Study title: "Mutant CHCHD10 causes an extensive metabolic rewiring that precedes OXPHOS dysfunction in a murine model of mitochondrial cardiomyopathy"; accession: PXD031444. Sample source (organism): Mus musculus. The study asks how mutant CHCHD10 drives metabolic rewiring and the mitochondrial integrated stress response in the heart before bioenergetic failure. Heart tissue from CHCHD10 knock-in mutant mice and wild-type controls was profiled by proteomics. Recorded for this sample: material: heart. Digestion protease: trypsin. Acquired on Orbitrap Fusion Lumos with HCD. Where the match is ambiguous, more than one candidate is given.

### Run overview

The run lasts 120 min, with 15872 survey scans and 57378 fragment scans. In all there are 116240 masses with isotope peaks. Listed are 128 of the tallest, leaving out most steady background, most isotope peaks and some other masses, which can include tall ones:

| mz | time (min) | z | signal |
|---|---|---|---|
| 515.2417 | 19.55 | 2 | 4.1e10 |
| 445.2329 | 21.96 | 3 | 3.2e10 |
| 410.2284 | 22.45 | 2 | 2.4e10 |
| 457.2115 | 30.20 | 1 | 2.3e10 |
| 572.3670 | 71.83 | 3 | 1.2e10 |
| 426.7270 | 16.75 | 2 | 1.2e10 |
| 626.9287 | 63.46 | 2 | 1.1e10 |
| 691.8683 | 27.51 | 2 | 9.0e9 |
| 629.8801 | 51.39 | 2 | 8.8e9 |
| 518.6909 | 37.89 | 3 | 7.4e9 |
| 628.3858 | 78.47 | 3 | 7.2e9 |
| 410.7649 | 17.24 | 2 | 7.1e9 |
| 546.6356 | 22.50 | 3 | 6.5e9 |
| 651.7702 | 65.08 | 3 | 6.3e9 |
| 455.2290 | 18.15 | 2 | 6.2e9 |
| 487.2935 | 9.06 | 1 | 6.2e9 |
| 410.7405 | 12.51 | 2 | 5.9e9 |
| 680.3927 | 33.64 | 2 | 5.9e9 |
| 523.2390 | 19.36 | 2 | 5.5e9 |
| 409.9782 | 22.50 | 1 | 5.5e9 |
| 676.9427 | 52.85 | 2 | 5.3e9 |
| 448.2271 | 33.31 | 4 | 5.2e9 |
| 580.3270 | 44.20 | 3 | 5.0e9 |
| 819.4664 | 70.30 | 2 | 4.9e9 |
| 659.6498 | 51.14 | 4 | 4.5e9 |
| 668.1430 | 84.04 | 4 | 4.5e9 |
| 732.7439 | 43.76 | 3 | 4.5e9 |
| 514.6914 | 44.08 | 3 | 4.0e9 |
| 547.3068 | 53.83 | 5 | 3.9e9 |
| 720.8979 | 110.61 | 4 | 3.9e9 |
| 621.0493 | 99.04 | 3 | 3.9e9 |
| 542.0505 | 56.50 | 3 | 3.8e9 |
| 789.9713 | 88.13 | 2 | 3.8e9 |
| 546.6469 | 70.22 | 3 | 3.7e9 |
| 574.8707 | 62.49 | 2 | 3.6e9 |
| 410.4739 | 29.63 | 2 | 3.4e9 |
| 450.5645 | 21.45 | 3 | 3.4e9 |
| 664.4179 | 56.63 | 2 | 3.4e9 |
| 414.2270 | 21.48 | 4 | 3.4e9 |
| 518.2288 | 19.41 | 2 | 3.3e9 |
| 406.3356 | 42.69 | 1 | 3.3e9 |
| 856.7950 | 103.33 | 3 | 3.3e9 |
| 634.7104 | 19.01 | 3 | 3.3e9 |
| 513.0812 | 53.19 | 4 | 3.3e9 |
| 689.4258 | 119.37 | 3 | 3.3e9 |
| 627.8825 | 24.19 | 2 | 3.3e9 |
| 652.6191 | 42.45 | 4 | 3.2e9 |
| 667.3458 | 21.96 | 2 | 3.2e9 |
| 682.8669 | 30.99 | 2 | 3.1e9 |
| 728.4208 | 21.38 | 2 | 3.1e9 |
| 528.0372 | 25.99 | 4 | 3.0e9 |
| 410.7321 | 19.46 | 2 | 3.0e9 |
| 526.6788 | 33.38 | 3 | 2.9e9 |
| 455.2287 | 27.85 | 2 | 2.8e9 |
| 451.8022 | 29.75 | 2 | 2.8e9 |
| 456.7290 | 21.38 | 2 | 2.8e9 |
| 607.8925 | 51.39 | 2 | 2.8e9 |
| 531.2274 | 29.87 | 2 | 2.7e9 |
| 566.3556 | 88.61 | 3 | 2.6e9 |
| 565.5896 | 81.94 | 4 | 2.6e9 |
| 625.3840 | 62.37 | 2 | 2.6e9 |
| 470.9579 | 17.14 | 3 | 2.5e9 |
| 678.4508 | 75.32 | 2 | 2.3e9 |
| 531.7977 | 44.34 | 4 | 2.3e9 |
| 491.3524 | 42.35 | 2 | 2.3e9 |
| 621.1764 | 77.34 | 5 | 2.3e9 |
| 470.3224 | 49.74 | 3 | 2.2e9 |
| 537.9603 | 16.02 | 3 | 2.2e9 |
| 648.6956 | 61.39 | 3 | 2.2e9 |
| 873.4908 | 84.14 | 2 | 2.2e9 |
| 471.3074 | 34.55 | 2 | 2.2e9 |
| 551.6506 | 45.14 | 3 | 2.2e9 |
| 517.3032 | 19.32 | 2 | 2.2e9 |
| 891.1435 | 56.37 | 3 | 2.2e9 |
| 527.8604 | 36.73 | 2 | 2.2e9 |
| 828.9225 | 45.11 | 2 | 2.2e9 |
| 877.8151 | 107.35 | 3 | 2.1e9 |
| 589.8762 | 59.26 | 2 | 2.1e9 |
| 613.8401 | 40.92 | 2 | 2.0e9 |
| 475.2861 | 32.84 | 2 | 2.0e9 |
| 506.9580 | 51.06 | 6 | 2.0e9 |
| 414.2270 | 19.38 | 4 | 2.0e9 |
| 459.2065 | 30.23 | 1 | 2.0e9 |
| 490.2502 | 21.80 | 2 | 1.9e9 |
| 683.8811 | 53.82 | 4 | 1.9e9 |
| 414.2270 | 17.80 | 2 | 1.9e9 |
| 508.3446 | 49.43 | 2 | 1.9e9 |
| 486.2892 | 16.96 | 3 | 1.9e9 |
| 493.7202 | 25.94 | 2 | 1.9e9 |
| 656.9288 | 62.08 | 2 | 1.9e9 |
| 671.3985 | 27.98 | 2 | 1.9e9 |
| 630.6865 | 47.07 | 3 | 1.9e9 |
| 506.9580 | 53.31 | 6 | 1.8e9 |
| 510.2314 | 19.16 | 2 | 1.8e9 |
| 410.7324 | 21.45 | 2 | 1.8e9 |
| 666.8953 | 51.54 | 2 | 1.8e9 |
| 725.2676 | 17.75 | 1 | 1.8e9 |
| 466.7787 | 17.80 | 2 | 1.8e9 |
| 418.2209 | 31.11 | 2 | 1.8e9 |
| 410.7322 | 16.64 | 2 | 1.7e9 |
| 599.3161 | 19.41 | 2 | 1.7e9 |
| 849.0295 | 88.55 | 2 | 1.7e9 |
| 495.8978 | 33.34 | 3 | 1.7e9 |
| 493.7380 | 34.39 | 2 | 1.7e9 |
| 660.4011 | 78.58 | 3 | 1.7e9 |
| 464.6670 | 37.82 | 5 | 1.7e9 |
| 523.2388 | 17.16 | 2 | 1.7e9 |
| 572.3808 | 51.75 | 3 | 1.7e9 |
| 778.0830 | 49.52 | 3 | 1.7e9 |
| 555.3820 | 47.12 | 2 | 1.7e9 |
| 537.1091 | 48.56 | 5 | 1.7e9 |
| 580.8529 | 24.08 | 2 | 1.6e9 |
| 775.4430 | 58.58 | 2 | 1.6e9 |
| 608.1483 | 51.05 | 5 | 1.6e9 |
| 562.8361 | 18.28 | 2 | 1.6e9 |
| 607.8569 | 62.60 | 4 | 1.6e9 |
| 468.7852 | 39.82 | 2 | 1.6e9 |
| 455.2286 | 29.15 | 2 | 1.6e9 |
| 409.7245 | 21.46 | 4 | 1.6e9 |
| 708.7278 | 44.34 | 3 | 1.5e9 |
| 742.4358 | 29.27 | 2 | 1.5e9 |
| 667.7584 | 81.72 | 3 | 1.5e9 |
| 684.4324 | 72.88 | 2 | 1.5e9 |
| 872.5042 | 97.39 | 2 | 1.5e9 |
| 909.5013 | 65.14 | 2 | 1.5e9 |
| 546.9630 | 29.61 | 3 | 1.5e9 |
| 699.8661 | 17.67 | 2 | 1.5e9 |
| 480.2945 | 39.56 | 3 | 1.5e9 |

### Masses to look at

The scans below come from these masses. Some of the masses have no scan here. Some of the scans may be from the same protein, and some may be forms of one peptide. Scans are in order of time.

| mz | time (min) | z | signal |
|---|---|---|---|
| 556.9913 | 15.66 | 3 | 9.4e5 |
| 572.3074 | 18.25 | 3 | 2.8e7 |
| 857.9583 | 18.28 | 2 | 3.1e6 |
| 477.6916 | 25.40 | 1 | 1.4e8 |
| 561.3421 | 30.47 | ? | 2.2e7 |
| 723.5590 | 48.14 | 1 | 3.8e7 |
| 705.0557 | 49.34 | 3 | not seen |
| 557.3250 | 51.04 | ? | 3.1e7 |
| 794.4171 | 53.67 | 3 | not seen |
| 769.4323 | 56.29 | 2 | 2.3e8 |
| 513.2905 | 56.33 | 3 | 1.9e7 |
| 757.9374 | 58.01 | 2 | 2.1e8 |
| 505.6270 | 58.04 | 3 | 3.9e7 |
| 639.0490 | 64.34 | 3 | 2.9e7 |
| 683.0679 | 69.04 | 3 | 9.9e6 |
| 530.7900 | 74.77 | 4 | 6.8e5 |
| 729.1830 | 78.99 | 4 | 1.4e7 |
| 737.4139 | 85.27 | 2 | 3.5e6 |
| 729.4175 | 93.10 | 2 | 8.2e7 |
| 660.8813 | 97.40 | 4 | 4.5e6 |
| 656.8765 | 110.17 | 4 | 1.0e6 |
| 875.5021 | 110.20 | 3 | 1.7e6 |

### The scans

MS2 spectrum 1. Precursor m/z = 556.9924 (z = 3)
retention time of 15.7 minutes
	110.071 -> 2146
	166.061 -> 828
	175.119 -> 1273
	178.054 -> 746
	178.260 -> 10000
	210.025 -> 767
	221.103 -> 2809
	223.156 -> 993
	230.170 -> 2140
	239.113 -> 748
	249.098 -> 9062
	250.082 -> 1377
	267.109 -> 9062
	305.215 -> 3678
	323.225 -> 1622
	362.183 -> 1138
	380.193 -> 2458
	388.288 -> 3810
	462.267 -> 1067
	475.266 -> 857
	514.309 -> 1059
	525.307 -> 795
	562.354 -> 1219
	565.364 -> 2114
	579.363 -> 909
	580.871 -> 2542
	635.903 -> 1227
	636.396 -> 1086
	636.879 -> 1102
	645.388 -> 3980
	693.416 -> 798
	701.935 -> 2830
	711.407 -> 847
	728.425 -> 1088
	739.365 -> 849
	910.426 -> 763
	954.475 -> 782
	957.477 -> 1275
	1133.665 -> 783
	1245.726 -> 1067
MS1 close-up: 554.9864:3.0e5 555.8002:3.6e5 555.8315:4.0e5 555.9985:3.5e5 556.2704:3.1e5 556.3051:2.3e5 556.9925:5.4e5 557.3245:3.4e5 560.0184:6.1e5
Likeliest peptide: EHIEK[TMTpro]YK[TMTpro]N
Chance of being right: 99%
Source protein: Medium-chain specific acyl-CoA dehydrogenase, mitochondrial (Acadm, P45952)
Fragment ions: 110.071 (imm(H)), 239.113 (a2), 249.098 (b2-H2O), 267.109 (b2), 305.215 (whole tag), 362.183 (b3-H2O), 380.193 (b3), 462.267 (b5-H2O^2+), 562.354 (int(EK[TMTpro])), 565.364 (y2), 580.871 (y4^2+), 636.879 (y5-NH3^2+), 645.388 (y5^2+), 693.416 (y6-NH3^2+), 701.935 (y6^2+), 711.407 (y3-NH3), 728.425 (y3)

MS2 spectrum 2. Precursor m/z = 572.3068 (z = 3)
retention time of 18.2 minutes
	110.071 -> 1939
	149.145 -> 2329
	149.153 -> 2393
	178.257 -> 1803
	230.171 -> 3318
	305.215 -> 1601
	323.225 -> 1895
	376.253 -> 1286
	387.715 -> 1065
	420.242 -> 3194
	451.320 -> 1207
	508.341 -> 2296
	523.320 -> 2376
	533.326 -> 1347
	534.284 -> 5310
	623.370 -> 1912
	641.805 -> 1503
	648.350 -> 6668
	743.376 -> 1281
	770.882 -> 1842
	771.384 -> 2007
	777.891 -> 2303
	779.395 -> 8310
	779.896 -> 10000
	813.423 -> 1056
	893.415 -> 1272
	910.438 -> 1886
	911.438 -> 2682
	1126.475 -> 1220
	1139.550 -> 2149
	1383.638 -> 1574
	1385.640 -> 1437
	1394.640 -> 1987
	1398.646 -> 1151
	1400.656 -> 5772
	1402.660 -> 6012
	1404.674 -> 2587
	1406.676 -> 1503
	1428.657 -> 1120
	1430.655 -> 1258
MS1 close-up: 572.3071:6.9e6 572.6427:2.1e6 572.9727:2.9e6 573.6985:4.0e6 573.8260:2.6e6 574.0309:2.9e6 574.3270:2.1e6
Likeliest peptide: [TMTpro]-DLDQC[Carbamidomethyl]RDGK[TMTpro]
Chance of being right: 99%
Source protein: Protein S100-A10 (S100a10, P08207)
Fragment ions: 305.215 (whole tag), 420.242 (b1), 451.320 (y1), 508.341 (y2), 533.326 (b2), 534.284 (y6^2+), 623.370 (y3), 648.350 (b3)

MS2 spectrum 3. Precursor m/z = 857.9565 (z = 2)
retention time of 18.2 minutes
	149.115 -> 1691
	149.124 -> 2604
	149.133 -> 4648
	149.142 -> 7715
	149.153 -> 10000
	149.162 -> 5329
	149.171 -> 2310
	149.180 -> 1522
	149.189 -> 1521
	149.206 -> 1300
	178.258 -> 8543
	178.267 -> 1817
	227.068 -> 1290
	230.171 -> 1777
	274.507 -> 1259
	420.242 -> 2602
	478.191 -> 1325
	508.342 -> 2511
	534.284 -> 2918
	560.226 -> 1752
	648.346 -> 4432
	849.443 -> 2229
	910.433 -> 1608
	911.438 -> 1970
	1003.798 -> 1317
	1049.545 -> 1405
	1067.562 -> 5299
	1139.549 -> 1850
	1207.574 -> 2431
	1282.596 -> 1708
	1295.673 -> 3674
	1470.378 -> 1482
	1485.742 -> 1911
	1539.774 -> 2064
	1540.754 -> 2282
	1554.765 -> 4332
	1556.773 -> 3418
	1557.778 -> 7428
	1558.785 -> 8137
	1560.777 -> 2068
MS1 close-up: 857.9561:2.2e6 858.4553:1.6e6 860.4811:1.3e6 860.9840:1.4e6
The same neutral mass as scan 2, in a different charge state and at about the same time. Shared peaks include scan 2's b1, y2 and y6^2+.
Likeliest peptide: [TMTpro]-DLDQC[Carbamidomethyl]RDGK[TMTpro]
Chance of being right: 90%
Source protein: Protein S100-A10 (S100a10, P08207)
Fragment ions: 420.242 (b1), 508.342 (y2), 534.284 (y6^2+), 560.226 (int(DQC[Carbamidomethyl]R)), 849.443 (precursor-NH3^2+), 1049.545 (y6-H2O), 1067.562 (y6), 1207.574 (b7), 1295.673 (y8)

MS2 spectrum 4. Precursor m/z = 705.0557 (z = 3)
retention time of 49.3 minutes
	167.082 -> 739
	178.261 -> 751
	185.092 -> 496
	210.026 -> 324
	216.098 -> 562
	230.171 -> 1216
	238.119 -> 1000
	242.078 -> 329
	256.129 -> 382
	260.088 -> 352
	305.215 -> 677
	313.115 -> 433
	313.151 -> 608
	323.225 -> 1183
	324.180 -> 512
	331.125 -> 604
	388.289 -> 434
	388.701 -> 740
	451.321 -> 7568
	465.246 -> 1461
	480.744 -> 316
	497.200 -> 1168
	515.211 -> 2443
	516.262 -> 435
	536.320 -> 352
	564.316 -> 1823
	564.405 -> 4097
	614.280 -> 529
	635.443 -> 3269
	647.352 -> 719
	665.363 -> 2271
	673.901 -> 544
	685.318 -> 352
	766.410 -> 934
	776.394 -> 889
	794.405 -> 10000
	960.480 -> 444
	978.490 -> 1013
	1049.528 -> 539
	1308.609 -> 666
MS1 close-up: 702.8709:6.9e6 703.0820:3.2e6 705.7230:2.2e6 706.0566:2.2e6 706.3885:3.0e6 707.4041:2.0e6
Likeliest peptide: [TMTpro]-C[Carbamidomethyl]VTEPSAGSDVAAIK[TMTpro]
Chance of being right: 99%
Source protein: Medium-chain specific acyl-CoA dehydrogenase, mitochondrial (Acadm, P45952)
Fragment ions: 167.082 (int(PS-H2O)), 185.092 (int(PS)), 216.098 (int(SAG)), 238.119 (int(PSA-H2O)), 242.078 (int(GSD-H2O)), 256.129 (int(PSA)), 260.088 (int(GSD)), 305.215 (whole tag), 313.151 (int(PSAG)), 331.125 (int(AGSD)), 451.321 (y1), 465.246 (b1), 515.211 (int(PSAGSD)), 536.320 (a2), 564.316 (b2), 564.405 (y2), 635.443 (y3), 647.352 (b3-H2O), 665.363 (b3), 766.410 (a4), 776.394 (b4-H2O), 794.405 (b4), 960.480 (b6-H2O), 978.490 (b6), 1049.528 (b7), 1308.609 (b10)

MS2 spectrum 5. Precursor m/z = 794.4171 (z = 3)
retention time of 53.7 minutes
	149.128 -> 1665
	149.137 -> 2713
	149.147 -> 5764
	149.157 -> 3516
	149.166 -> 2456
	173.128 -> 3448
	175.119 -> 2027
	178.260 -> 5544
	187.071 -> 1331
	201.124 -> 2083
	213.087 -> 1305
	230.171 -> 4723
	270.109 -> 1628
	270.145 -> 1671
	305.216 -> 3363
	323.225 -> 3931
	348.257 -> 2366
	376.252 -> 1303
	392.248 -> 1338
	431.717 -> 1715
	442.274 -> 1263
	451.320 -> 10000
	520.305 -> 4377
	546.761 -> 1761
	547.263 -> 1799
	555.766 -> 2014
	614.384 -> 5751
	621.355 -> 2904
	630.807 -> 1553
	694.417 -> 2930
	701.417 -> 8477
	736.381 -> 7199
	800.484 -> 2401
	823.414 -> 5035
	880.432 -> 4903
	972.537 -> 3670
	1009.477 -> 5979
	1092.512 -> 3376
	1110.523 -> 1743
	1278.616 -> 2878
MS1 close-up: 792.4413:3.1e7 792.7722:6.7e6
Likeliest peptide: [TMTpro]-SGATDSGETVSIGDVSYK[TMTpro]
Chance of being right: 99%
Source protein: von Willebrand factor A domain-containing protein 8 (Vwa8, Q8CC88)
Fragment ions: 173.128 (int(TV-CO)), 187.071 (int(GE)), 201.124 (int(TV)), 305.216 (whole tag), 392.248 (b1), 451.320 (y1), 520.305 (b3), 614.384 (y2), 621.355 (b4), 701.417 (y3), 736.381 (b5), 800.484 (y4), 823.414 (b6), 880.432 (b7), 972.537 (y6), 1009.477 (b8), 1092.512 (b9-H2O), 1110.523 (b9), 1278.616 (b11-H2O)

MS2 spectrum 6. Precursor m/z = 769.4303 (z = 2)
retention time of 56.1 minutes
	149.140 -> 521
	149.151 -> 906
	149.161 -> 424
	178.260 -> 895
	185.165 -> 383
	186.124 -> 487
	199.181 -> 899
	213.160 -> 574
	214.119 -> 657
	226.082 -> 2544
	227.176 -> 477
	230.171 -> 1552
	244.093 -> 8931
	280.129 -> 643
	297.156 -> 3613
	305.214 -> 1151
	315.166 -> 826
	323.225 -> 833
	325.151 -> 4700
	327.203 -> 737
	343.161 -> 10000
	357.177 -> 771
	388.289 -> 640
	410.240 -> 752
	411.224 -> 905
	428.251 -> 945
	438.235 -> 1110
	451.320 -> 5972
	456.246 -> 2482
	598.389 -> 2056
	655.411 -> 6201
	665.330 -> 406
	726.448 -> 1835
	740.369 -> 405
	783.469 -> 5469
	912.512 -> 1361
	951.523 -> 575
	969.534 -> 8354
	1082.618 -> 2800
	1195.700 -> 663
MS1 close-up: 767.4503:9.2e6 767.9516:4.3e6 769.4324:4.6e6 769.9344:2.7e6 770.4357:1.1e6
Likeliest peptide: ENVLIGEGAGFK[TMTpro]
Chance of being right: 99%
Source protein: Medium-chain specific acyl-CoA dehydrogenase, mitochondrial (Acadm, P45952)
Fragment ions: 185.165 (int(VL-CO)), 186.124 (int(NV-CO)), 199.181 (int(LI-CO)), 213.160 (int(VL)), 214.119 (int(NV)), 226.082 (b2-H2O), 227.176 (int(LI)), 244.093 (b2), 305.214 (whole tag), 315.166 (a3), 325.151 (b3-H2O), 327.203 (int(NVL)), 343.161 (b3), 357.177 (int(IGEG)), 428.251 (a4), 438.235 (b4-H2O), 451.320 (y1), 456.246 (b4), 598.389 (y2), 655.411 (y3), 726.448 (y4), 783.469 (y5), 912.512 (y6), 951.523 (y7-H2O), 969.534 (y7), 1082.618 (y8), 1195.700 (y9)

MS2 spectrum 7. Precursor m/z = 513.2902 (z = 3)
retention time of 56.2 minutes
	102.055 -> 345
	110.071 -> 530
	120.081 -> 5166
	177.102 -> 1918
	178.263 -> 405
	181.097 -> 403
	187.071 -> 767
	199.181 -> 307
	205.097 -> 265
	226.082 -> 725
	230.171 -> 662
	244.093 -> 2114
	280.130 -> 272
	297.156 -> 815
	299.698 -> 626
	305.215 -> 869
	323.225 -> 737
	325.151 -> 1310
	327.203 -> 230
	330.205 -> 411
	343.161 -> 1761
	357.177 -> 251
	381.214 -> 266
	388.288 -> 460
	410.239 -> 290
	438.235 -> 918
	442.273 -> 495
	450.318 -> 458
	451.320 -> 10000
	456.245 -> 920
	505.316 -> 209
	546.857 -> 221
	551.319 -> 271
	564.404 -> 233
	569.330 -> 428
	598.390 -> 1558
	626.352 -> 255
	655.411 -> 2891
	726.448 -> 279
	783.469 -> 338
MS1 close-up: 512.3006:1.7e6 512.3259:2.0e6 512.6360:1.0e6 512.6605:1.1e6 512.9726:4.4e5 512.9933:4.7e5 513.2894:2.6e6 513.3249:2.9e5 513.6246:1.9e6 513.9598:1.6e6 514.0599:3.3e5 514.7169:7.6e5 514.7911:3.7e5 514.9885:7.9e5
The same neutral mass as scan 6, in a different charge state and at about the same time. Recurring here: scan 6's b2, b3, b4, y1, y2, y3, y4 and y5.
Likeliest peptide: ENVLIGEGAGFK[TMTpro]
Chance of being right: 99%
Source protein: Medium-chain specific acyl-CoA dehydrogenase, mitochondrial (Acadm, P45952)
Fragment ions: 102.055 (a1), 120.081 (imm(F)), 177.102 (int(GF-CO)), 187.071 (int(GE)), 205.097 (int(GF)), 226.082 (b2-H2O), 244.093 (b2), 299.698 (y2^2+), 305.215 (whole tag), 325.151 (b3-H2O), 327.203 (int(NVL)), 343.161 (b3), 357.177 (int(IGEG)), 438.235 (b4-H2O), 451.320 (y1), 456.245 (b4), 551.319 (b5-H2O), 569.330 (b5), 598.390 (y2), 626.352 (b6), 655.411 (y3), 726.448 (y4), 783.469 (y5)

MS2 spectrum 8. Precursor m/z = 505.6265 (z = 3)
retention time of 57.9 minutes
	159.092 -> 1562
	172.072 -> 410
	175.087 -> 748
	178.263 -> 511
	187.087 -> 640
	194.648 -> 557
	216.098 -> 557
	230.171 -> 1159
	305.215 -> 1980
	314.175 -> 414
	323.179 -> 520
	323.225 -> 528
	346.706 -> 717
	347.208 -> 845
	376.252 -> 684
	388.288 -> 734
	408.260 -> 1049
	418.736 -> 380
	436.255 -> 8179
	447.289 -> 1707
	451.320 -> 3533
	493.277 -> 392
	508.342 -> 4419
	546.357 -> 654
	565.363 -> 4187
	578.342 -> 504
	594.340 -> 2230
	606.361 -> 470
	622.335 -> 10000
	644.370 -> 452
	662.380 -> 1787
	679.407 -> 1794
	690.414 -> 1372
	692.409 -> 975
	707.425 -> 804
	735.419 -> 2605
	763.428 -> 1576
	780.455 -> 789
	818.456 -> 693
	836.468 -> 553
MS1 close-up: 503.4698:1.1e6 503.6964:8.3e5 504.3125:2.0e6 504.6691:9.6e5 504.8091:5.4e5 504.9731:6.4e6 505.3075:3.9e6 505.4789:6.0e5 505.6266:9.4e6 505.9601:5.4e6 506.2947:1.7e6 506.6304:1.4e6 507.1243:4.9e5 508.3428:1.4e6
Likeliest peptide: [TMTpro]-MWITNGGK[TMTpro]
Chance of being right: 99%
Source protein: Medium-chain specific acyl-CoA dehydrogenase, mitochondrial (Acadm, P45952)
Fragment ions: 159.092 (imm(W)), 172.072 (int(NG)), 216.098 (int(TN)), 305.215 (whole tag), 408.260 (a1), 436.255 (b1), 451.320 (y1), 508.342 (y2), 565.363 (y3), 594.340 (a2), 622.335 (b2), 662.380 (y4-NH3), 679.407 (y4), 707.425 (a3), 735.419 (b3), 763.428 (y5-NH3), 780.455 (y5), 818.456 (b4-H2O), 836.468 (b4)

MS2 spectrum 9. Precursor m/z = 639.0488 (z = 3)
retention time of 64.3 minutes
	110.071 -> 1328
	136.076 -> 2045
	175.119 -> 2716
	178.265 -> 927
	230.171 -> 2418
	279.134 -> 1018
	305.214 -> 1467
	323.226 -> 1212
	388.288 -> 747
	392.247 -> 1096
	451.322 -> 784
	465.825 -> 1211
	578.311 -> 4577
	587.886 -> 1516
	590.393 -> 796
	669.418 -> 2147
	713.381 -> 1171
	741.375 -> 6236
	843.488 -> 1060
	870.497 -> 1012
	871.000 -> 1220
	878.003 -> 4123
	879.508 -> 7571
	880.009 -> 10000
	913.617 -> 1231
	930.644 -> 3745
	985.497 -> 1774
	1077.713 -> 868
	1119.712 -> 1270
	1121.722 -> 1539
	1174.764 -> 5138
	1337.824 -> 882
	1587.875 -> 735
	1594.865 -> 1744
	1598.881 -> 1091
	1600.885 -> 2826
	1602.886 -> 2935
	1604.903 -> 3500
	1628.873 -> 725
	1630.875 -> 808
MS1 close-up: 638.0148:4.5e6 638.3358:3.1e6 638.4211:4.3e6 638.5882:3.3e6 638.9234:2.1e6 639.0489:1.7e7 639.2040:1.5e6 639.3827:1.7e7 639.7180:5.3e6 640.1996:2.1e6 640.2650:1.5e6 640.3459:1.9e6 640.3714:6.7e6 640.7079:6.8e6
Likeliest peptide: [TMTpro]-SGEYPFPLIK[TMTpro]R
Chance of being right: 99%
Source protein: Medium-chain specific acyl-CoA dehydrogenase, mitochondrial (Acadm, P45952)
Fragment ions: 136.076 (imm(Y)), 175.119 (y1), 305.214 (whole tag), 392.247 (b1), 465.825 (y5^2+), 578.311 (b3), 587.886 (y7^2+), 590.393 (y2-NH3), 669.418 (y8^2+), 713.381 (a4), 741.375 (b4), 913.617 (y5-NH3), 930.644 (y5), 985.497 (b6), 1077.713 (y6), 1174.764 (y7), 1337.824 (y8)

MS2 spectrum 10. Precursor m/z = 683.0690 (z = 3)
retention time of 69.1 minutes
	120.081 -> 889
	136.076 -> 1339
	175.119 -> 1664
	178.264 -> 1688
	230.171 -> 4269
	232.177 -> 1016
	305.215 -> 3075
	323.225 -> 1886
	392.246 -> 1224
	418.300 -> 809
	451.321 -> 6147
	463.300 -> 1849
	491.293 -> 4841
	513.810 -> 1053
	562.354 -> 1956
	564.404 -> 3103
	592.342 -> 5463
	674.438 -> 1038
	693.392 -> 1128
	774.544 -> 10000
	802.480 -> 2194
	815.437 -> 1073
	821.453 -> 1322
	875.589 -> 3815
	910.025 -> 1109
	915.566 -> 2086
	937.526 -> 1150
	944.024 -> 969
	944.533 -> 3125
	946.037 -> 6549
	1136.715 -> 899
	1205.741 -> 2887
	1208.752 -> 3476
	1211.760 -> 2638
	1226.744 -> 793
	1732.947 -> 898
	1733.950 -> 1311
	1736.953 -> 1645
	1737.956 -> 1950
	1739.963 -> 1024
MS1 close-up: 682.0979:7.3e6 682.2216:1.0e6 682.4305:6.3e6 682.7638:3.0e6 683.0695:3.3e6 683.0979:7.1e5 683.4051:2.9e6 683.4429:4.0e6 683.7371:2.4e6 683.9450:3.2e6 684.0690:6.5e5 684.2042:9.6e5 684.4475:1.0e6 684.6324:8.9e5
Likeliest peptide: [TMTpro]-SVAMQYLELTK[TMTpro]R
Chance of being right: 90%
Source protein: von Willebrand factor A domain-containing protein 8 (Vwa8, Q8CC88)
Fragment ions: 136.076 (imm(Y)), 175.119 (y1), 305.215 (whole tag), 392.246 (b1), 562.354 (b3), 693.392 (b4), 821.453 (b5), 1226.744 (y7)

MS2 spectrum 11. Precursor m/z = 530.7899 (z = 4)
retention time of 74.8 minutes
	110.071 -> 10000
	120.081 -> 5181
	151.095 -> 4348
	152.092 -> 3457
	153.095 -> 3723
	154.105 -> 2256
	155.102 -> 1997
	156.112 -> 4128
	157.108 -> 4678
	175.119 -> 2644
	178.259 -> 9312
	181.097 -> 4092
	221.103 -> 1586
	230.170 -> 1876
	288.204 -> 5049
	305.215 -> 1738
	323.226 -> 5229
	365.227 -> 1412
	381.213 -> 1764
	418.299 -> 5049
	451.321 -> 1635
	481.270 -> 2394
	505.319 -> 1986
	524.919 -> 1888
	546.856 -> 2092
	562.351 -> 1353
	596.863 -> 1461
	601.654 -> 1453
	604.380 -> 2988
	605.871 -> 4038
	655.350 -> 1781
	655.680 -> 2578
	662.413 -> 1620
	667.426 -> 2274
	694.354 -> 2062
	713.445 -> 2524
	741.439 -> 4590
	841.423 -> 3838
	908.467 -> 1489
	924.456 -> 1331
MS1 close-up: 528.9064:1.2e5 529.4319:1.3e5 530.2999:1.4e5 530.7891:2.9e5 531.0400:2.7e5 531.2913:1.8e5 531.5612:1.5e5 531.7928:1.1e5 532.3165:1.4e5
Likeliest peptide: unknown

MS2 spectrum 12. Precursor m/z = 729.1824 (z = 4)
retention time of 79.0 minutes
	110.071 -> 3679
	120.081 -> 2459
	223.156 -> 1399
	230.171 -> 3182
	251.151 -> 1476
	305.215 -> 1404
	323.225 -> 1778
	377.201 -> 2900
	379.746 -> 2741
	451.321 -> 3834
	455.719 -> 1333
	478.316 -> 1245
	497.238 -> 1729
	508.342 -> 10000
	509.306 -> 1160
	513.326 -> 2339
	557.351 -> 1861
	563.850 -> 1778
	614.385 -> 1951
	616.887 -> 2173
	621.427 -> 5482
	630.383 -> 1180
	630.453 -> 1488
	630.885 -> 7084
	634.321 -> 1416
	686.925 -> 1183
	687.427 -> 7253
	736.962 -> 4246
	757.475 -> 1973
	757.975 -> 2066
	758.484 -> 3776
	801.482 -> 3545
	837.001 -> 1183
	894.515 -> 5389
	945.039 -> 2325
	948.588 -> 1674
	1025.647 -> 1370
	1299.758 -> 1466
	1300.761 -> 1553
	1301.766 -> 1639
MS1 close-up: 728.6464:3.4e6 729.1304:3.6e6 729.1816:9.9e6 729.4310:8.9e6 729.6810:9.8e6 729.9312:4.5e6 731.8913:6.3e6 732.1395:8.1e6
Likeliest peptide: [TMTpro]-K[TMTpro]AFTGFIVEADTPGIHIGK[TMTpro]
Chance of being right: 99%
Source protein: Medium-chain specific acyl-CoA dehydrogenase, mitochondrial (Acadm, P45952)
Fragment ions: 110.071 (imm(H)), 120.081 (imm(F)), 223.156 (int(IH-CO)), 251.151 (int(IH)), 305.215 (whole tag), 379.746 (y4^2+), 451.321 (y1), 478.316 (b3^2+), 508.342 (y2), 513.326 (y7^2+), 557.351 (b5^2+), 563.850 (y8^2+), 621.427 (y3), 630.885 (b6^2+), 687.427 (b7^2+), 736.962 (b8^2+), 758.484 (y4), 801.482 (b9^2+), 837.001 (b10^2+), 894.515 (b11^2+), 945.039 (b12^2+), 1025.647 (y7)

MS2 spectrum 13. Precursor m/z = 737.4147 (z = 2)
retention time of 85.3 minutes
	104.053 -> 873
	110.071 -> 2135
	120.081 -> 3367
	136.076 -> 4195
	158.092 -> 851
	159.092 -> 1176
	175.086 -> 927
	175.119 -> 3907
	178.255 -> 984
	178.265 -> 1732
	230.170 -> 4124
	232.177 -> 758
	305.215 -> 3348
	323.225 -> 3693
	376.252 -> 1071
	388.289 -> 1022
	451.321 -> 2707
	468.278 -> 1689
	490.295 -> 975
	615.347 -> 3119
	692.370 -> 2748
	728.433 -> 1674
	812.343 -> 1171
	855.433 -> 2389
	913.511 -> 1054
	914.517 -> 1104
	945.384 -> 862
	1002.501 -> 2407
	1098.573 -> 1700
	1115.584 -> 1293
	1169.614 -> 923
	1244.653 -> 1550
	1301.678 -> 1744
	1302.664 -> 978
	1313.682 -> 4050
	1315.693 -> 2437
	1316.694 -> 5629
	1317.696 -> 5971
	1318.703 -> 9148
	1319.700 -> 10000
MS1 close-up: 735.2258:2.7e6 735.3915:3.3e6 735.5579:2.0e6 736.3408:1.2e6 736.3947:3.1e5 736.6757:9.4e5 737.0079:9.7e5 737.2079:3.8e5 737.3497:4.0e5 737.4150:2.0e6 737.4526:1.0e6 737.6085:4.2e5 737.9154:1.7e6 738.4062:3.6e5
Likeliest peptide: [TMTpro]-ANW[Oxidation]YFLLAR
Chance of being right: 90%
Source protein: Medium-chain specific acyl-CoA dehydrogenase, mitochondrial (Acadm, P45952)
Fragment ions: 120.081 (imm(F)), 136.076 (imm(Y)), 158.092 (y1-NH3), 159.092 (imm(W)), 175.119 (y1), 305.215 (whole tag), 376.252 (b1), 490.295 (b2), 692.370 (b3), 855.433 (b4), 1002.501 (b5), 1098.573 (y8), 1115.584 (b6)

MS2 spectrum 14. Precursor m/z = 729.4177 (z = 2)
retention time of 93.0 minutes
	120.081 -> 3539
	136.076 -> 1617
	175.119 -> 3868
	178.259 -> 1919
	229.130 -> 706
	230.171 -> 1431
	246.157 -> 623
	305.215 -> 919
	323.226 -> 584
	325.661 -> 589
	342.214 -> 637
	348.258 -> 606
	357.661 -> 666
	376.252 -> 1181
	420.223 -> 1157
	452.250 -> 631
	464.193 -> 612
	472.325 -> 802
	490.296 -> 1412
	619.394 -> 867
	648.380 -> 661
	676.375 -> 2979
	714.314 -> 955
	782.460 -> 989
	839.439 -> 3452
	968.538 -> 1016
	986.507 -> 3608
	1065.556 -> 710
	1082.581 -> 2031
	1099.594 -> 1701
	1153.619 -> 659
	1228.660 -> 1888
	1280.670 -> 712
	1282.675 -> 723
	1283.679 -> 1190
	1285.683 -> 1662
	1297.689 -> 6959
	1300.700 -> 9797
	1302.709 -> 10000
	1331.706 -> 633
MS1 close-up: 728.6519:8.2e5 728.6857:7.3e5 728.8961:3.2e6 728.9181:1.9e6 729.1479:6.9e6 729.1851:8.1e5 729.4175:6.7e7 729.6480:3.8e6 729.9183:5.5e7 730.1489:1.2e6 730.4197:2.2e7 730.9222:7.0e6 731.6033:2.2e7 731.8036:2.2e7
Compared with scan 13, the neutral mass is about 15.99 Da lighter. Recurring here: scan 13's b1, b2 and y1. Moved by the same mass: scan 13's b3 to 676.375, b4 to 839.439, b5 to 986.507, b6 to 1099.594, y8 to 1082.581.
Likeliest peptide: [TMTpro]-ANWYFLLAR
Chance of being right: 99%
Source protein: Medium-chain specific acyl-CoA dehydrogenase, mitochondrial (Acadm, P45952)
Fragment ions: 120.081 (imm(F)), 136.076 (imm(Y)), 175.119 (y1), 229.130 (y2-NH3), 246.157 (y2), 305.215 (whole tag), 342.214 (y3-NH3), 348.258 (a1), 376.252 (b1), 464.193 (int(NWY)), 472.325 (y4), 490.296 (b2), 619.394 (y5), 648.380 (a3), 676.375 (b3), 782.460 (y6), 839.439 (b4), 968.538 (y7), 986.507 (b5), 1065.556 (y8-NH3), 1082.581 (y8), 1099.594 (b6)

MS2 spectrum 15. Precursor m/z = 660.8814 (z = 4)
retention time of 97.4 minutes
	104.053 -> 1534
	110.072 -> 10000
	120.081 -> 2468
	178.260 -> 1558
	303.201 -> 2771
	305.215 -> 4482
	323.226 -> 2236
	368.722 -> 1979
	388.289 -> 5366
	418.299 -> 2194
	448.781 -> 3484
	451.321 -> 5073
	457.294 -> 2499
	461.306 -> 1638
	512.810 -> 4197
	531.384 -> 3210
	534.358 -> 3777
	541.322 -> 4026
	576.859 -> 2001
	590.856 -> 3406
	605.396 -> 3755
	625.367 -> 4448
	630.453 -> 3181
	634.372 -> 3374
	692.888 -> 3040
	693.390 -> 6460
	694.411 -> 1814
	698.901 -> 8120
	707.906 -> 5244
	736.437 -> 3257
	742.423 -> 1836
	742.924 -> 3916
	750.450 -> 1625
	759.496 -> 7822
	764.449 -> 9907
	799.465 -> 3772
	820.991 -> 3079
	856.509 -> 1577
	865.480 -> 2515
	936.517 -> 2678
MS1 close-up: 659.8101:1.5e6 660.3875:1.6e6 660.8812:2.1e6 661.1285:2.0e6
Likeliest peptide: [TMTpro]-LLVEHQGVSFLLAEM[Oxidation]AMK[TMTpro]
Chance of being right: 45%
Other contenders: [TMTpro]-LLVEHQGVSFLLAEMAM[Oxidation]K[TMTpro], 40%
Source protein: Medium-chain specific acyl-CoA dehydrogenase, mitochondrial (Acadm, P45952)
Fragment ions for the leading candidate: 104.053 (imm(M)), 110.072 (imm(H)), 120.081 (imm(F)), 305.215 (whole tag), 418.299 (b1), 448.781 (b5^2+), 451.321 (y1), 512.810 (b6^2+), 531.384 (b2), 541.322 (b7^2+), 590.856 (b8^2+), 625.367 (b9-H2O^2+), 630.453 (b3), 634.372 (b9^2+), 698.901 (b10-H2O^2+), 707.906 (b10^2+), 736.437 (y4-CH4SO), 759.496 (b4), 764.449 (b11^2+), 820.991 (b12^2+), 856.509 (b13^2+), 865.480 (y5-CH4SO), 936.517 (y6-CH4SO)

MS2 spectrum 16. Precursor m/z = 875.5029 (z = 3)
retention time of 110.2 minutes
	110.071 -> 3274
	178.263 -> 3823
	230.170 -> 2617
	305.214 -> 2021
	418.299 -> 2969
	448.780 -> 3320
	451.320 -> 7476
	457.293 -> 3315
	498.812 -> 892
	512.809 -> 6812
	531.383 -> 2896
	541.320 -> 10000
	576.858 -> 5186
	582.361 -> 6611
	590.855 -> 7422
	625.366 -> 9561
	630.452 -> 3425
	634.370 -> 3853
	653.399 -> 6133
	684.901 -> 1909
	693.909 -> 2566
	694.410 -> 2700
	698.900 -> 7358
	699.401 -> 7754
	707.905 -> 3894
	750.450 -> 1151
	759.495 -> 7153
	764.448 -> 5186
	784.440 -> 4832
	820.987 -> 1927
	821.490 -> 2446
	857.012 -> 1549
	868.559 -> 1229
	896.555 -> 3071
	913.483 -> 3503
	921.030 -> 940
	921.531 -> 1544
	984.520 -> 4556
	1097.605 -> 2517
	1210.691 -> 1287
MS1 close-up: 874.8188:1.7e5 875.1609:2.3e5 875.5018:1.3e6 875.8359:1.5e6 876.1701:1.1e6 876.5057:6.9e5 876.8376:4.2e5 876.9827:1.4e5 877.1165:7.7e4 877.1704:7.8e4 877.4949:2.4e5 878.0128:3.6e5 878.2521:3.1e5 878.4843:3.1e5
Likeliest peptide: [TMTpro]-LLVEHQGVSFLLAEMAMK[TMTpro]
Chance of being right: 99%
Source protein: Medium-chain specific acyl-CoA dehydrogenase, mitochondrial (Acadm, P45952)
Fragment ions: 110.071 (imm(H)), 305.214 (whole tag), 418.299 (b1), 448.780 (b5^2+), 451.320 (y1), 512.809 (b6^2+), 531.383 (b2), 541.320 (b7^2+), 582.361 (y2), 590.855 (b8^2+), 625.366 (b9-H2O^2+), 630.452 (b3), 634.370 (b9^2+), 653.399 (y3), 698.900 (b10-H2O^2+), 699.401 (b10-H2O^2+ M+1), 707.905 (b10^2+), 759.495 (b4), 764.448 (b11^2+), 784.440 (y4), 820.987 (b12^2+), 821.490 (b12^2+ M+1), 868.559 (a5), 896.555 (b5), 913.483 (y5), 921.030 (b14^2+), 921.531 (b14^2+ M+1), 984.520 (y6), 1097.605 (y7), 1210.691 (y8)

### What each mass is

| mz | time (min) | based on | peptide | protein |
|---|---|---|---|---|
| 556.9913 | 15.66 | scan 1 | EHIEK[TMTpro]YK[TMTpro]N | Acadm |
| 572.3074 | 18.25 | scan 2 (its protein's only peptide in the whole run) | [TMTpro]-DLDQC[Carbamidomethyl]RDGK[TMTpro] | S100a10 (rests on one peptide) |
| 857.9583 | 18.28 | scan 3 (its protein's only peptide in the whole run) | [TMTpro]-DLDQC[Carbamidomethyl]RDGK[TMTpro] | S100a10 (rests on one peptide) |
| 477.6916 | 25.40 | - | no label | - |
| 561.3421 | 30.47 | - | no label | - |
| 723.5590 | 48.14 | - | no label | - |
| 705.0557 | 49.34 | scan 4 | [TMTpro]-C[Carbamidomethyl]VTEPSAGSDVAAIK[TMTpro] | Acadm |
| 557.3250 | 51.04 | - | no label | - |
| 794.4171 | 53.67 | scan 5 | [TMTpro]-SGATDSGETVSIGDVSYK[TMTpro] | Vwa8 |
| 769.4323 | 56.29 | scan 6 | ENVLIGEGAGFK[TMTpro] | Acadm |
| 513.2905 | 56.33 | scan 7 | ENVLIGEGAGFK[TMTpro] | Acadm |
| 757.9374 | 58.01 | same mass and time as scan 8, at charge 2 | [TMTpro]-MWITNGGK[TMTpro] | Acadm |
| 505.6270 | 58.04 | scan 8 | [TMTpro]-MWITNGGK[TMTpro] | Acadm |
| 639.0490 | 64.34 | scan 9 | [TMTpro]-SGEYPFPLIK[TMTpro]R | Acadm |
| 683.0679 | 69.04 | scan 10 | [TMTpro]-SVAMQYLELTK[TMTpro]R | Vwa8 |
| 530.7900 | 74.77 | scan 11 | no label | - |
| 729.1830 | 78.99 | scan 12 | [TMTpro]-K[TMTpro]AFTGFIVEADTPGIHIGK[TMTpro] | Acadm |
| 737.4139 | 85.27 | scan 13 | [TMTpro]-ANW[Oxidation]YFLLAR | Acadm |
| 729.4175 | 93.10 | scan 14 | [TMTpro]-ANWYFLLAR | Acadm |
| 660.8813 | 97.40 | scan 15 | [TMTpro]-LLVEHQGVSFLLAEM[Oxidation]AMK[TMTpro] (site uncertain) | Acadm |
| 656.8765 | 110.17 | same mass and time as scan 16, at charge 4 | [TMTpro]-LLVEHQGVSFLLAEMAMK[TMTpro] | Acadm |
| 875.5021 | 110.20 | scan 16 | [TMTpro]-LLVEHQGVSFLLAEMAMK[TMTpro] | Acadm |

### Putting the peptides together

- Scans 1, 4, 6, 7, 8, 9, 12, 13, 14, 15 and 16: 8 peptides of Medium-chain specific acyl-CoA dehydrogenase, mitochondrial (Acadm, P45952). These scans cover residues 70-80, 159-173, 190-206, 217-235, 260-271, 312-329 and 414-421 of its 421 residues.
- Scans 5 and 10: 2 peptides of von Willebrand factor A domain-containing protein 8 (Vwa8, Q8CC88). These scans cover residues 48-65 and 117-128 of its 1905 residues.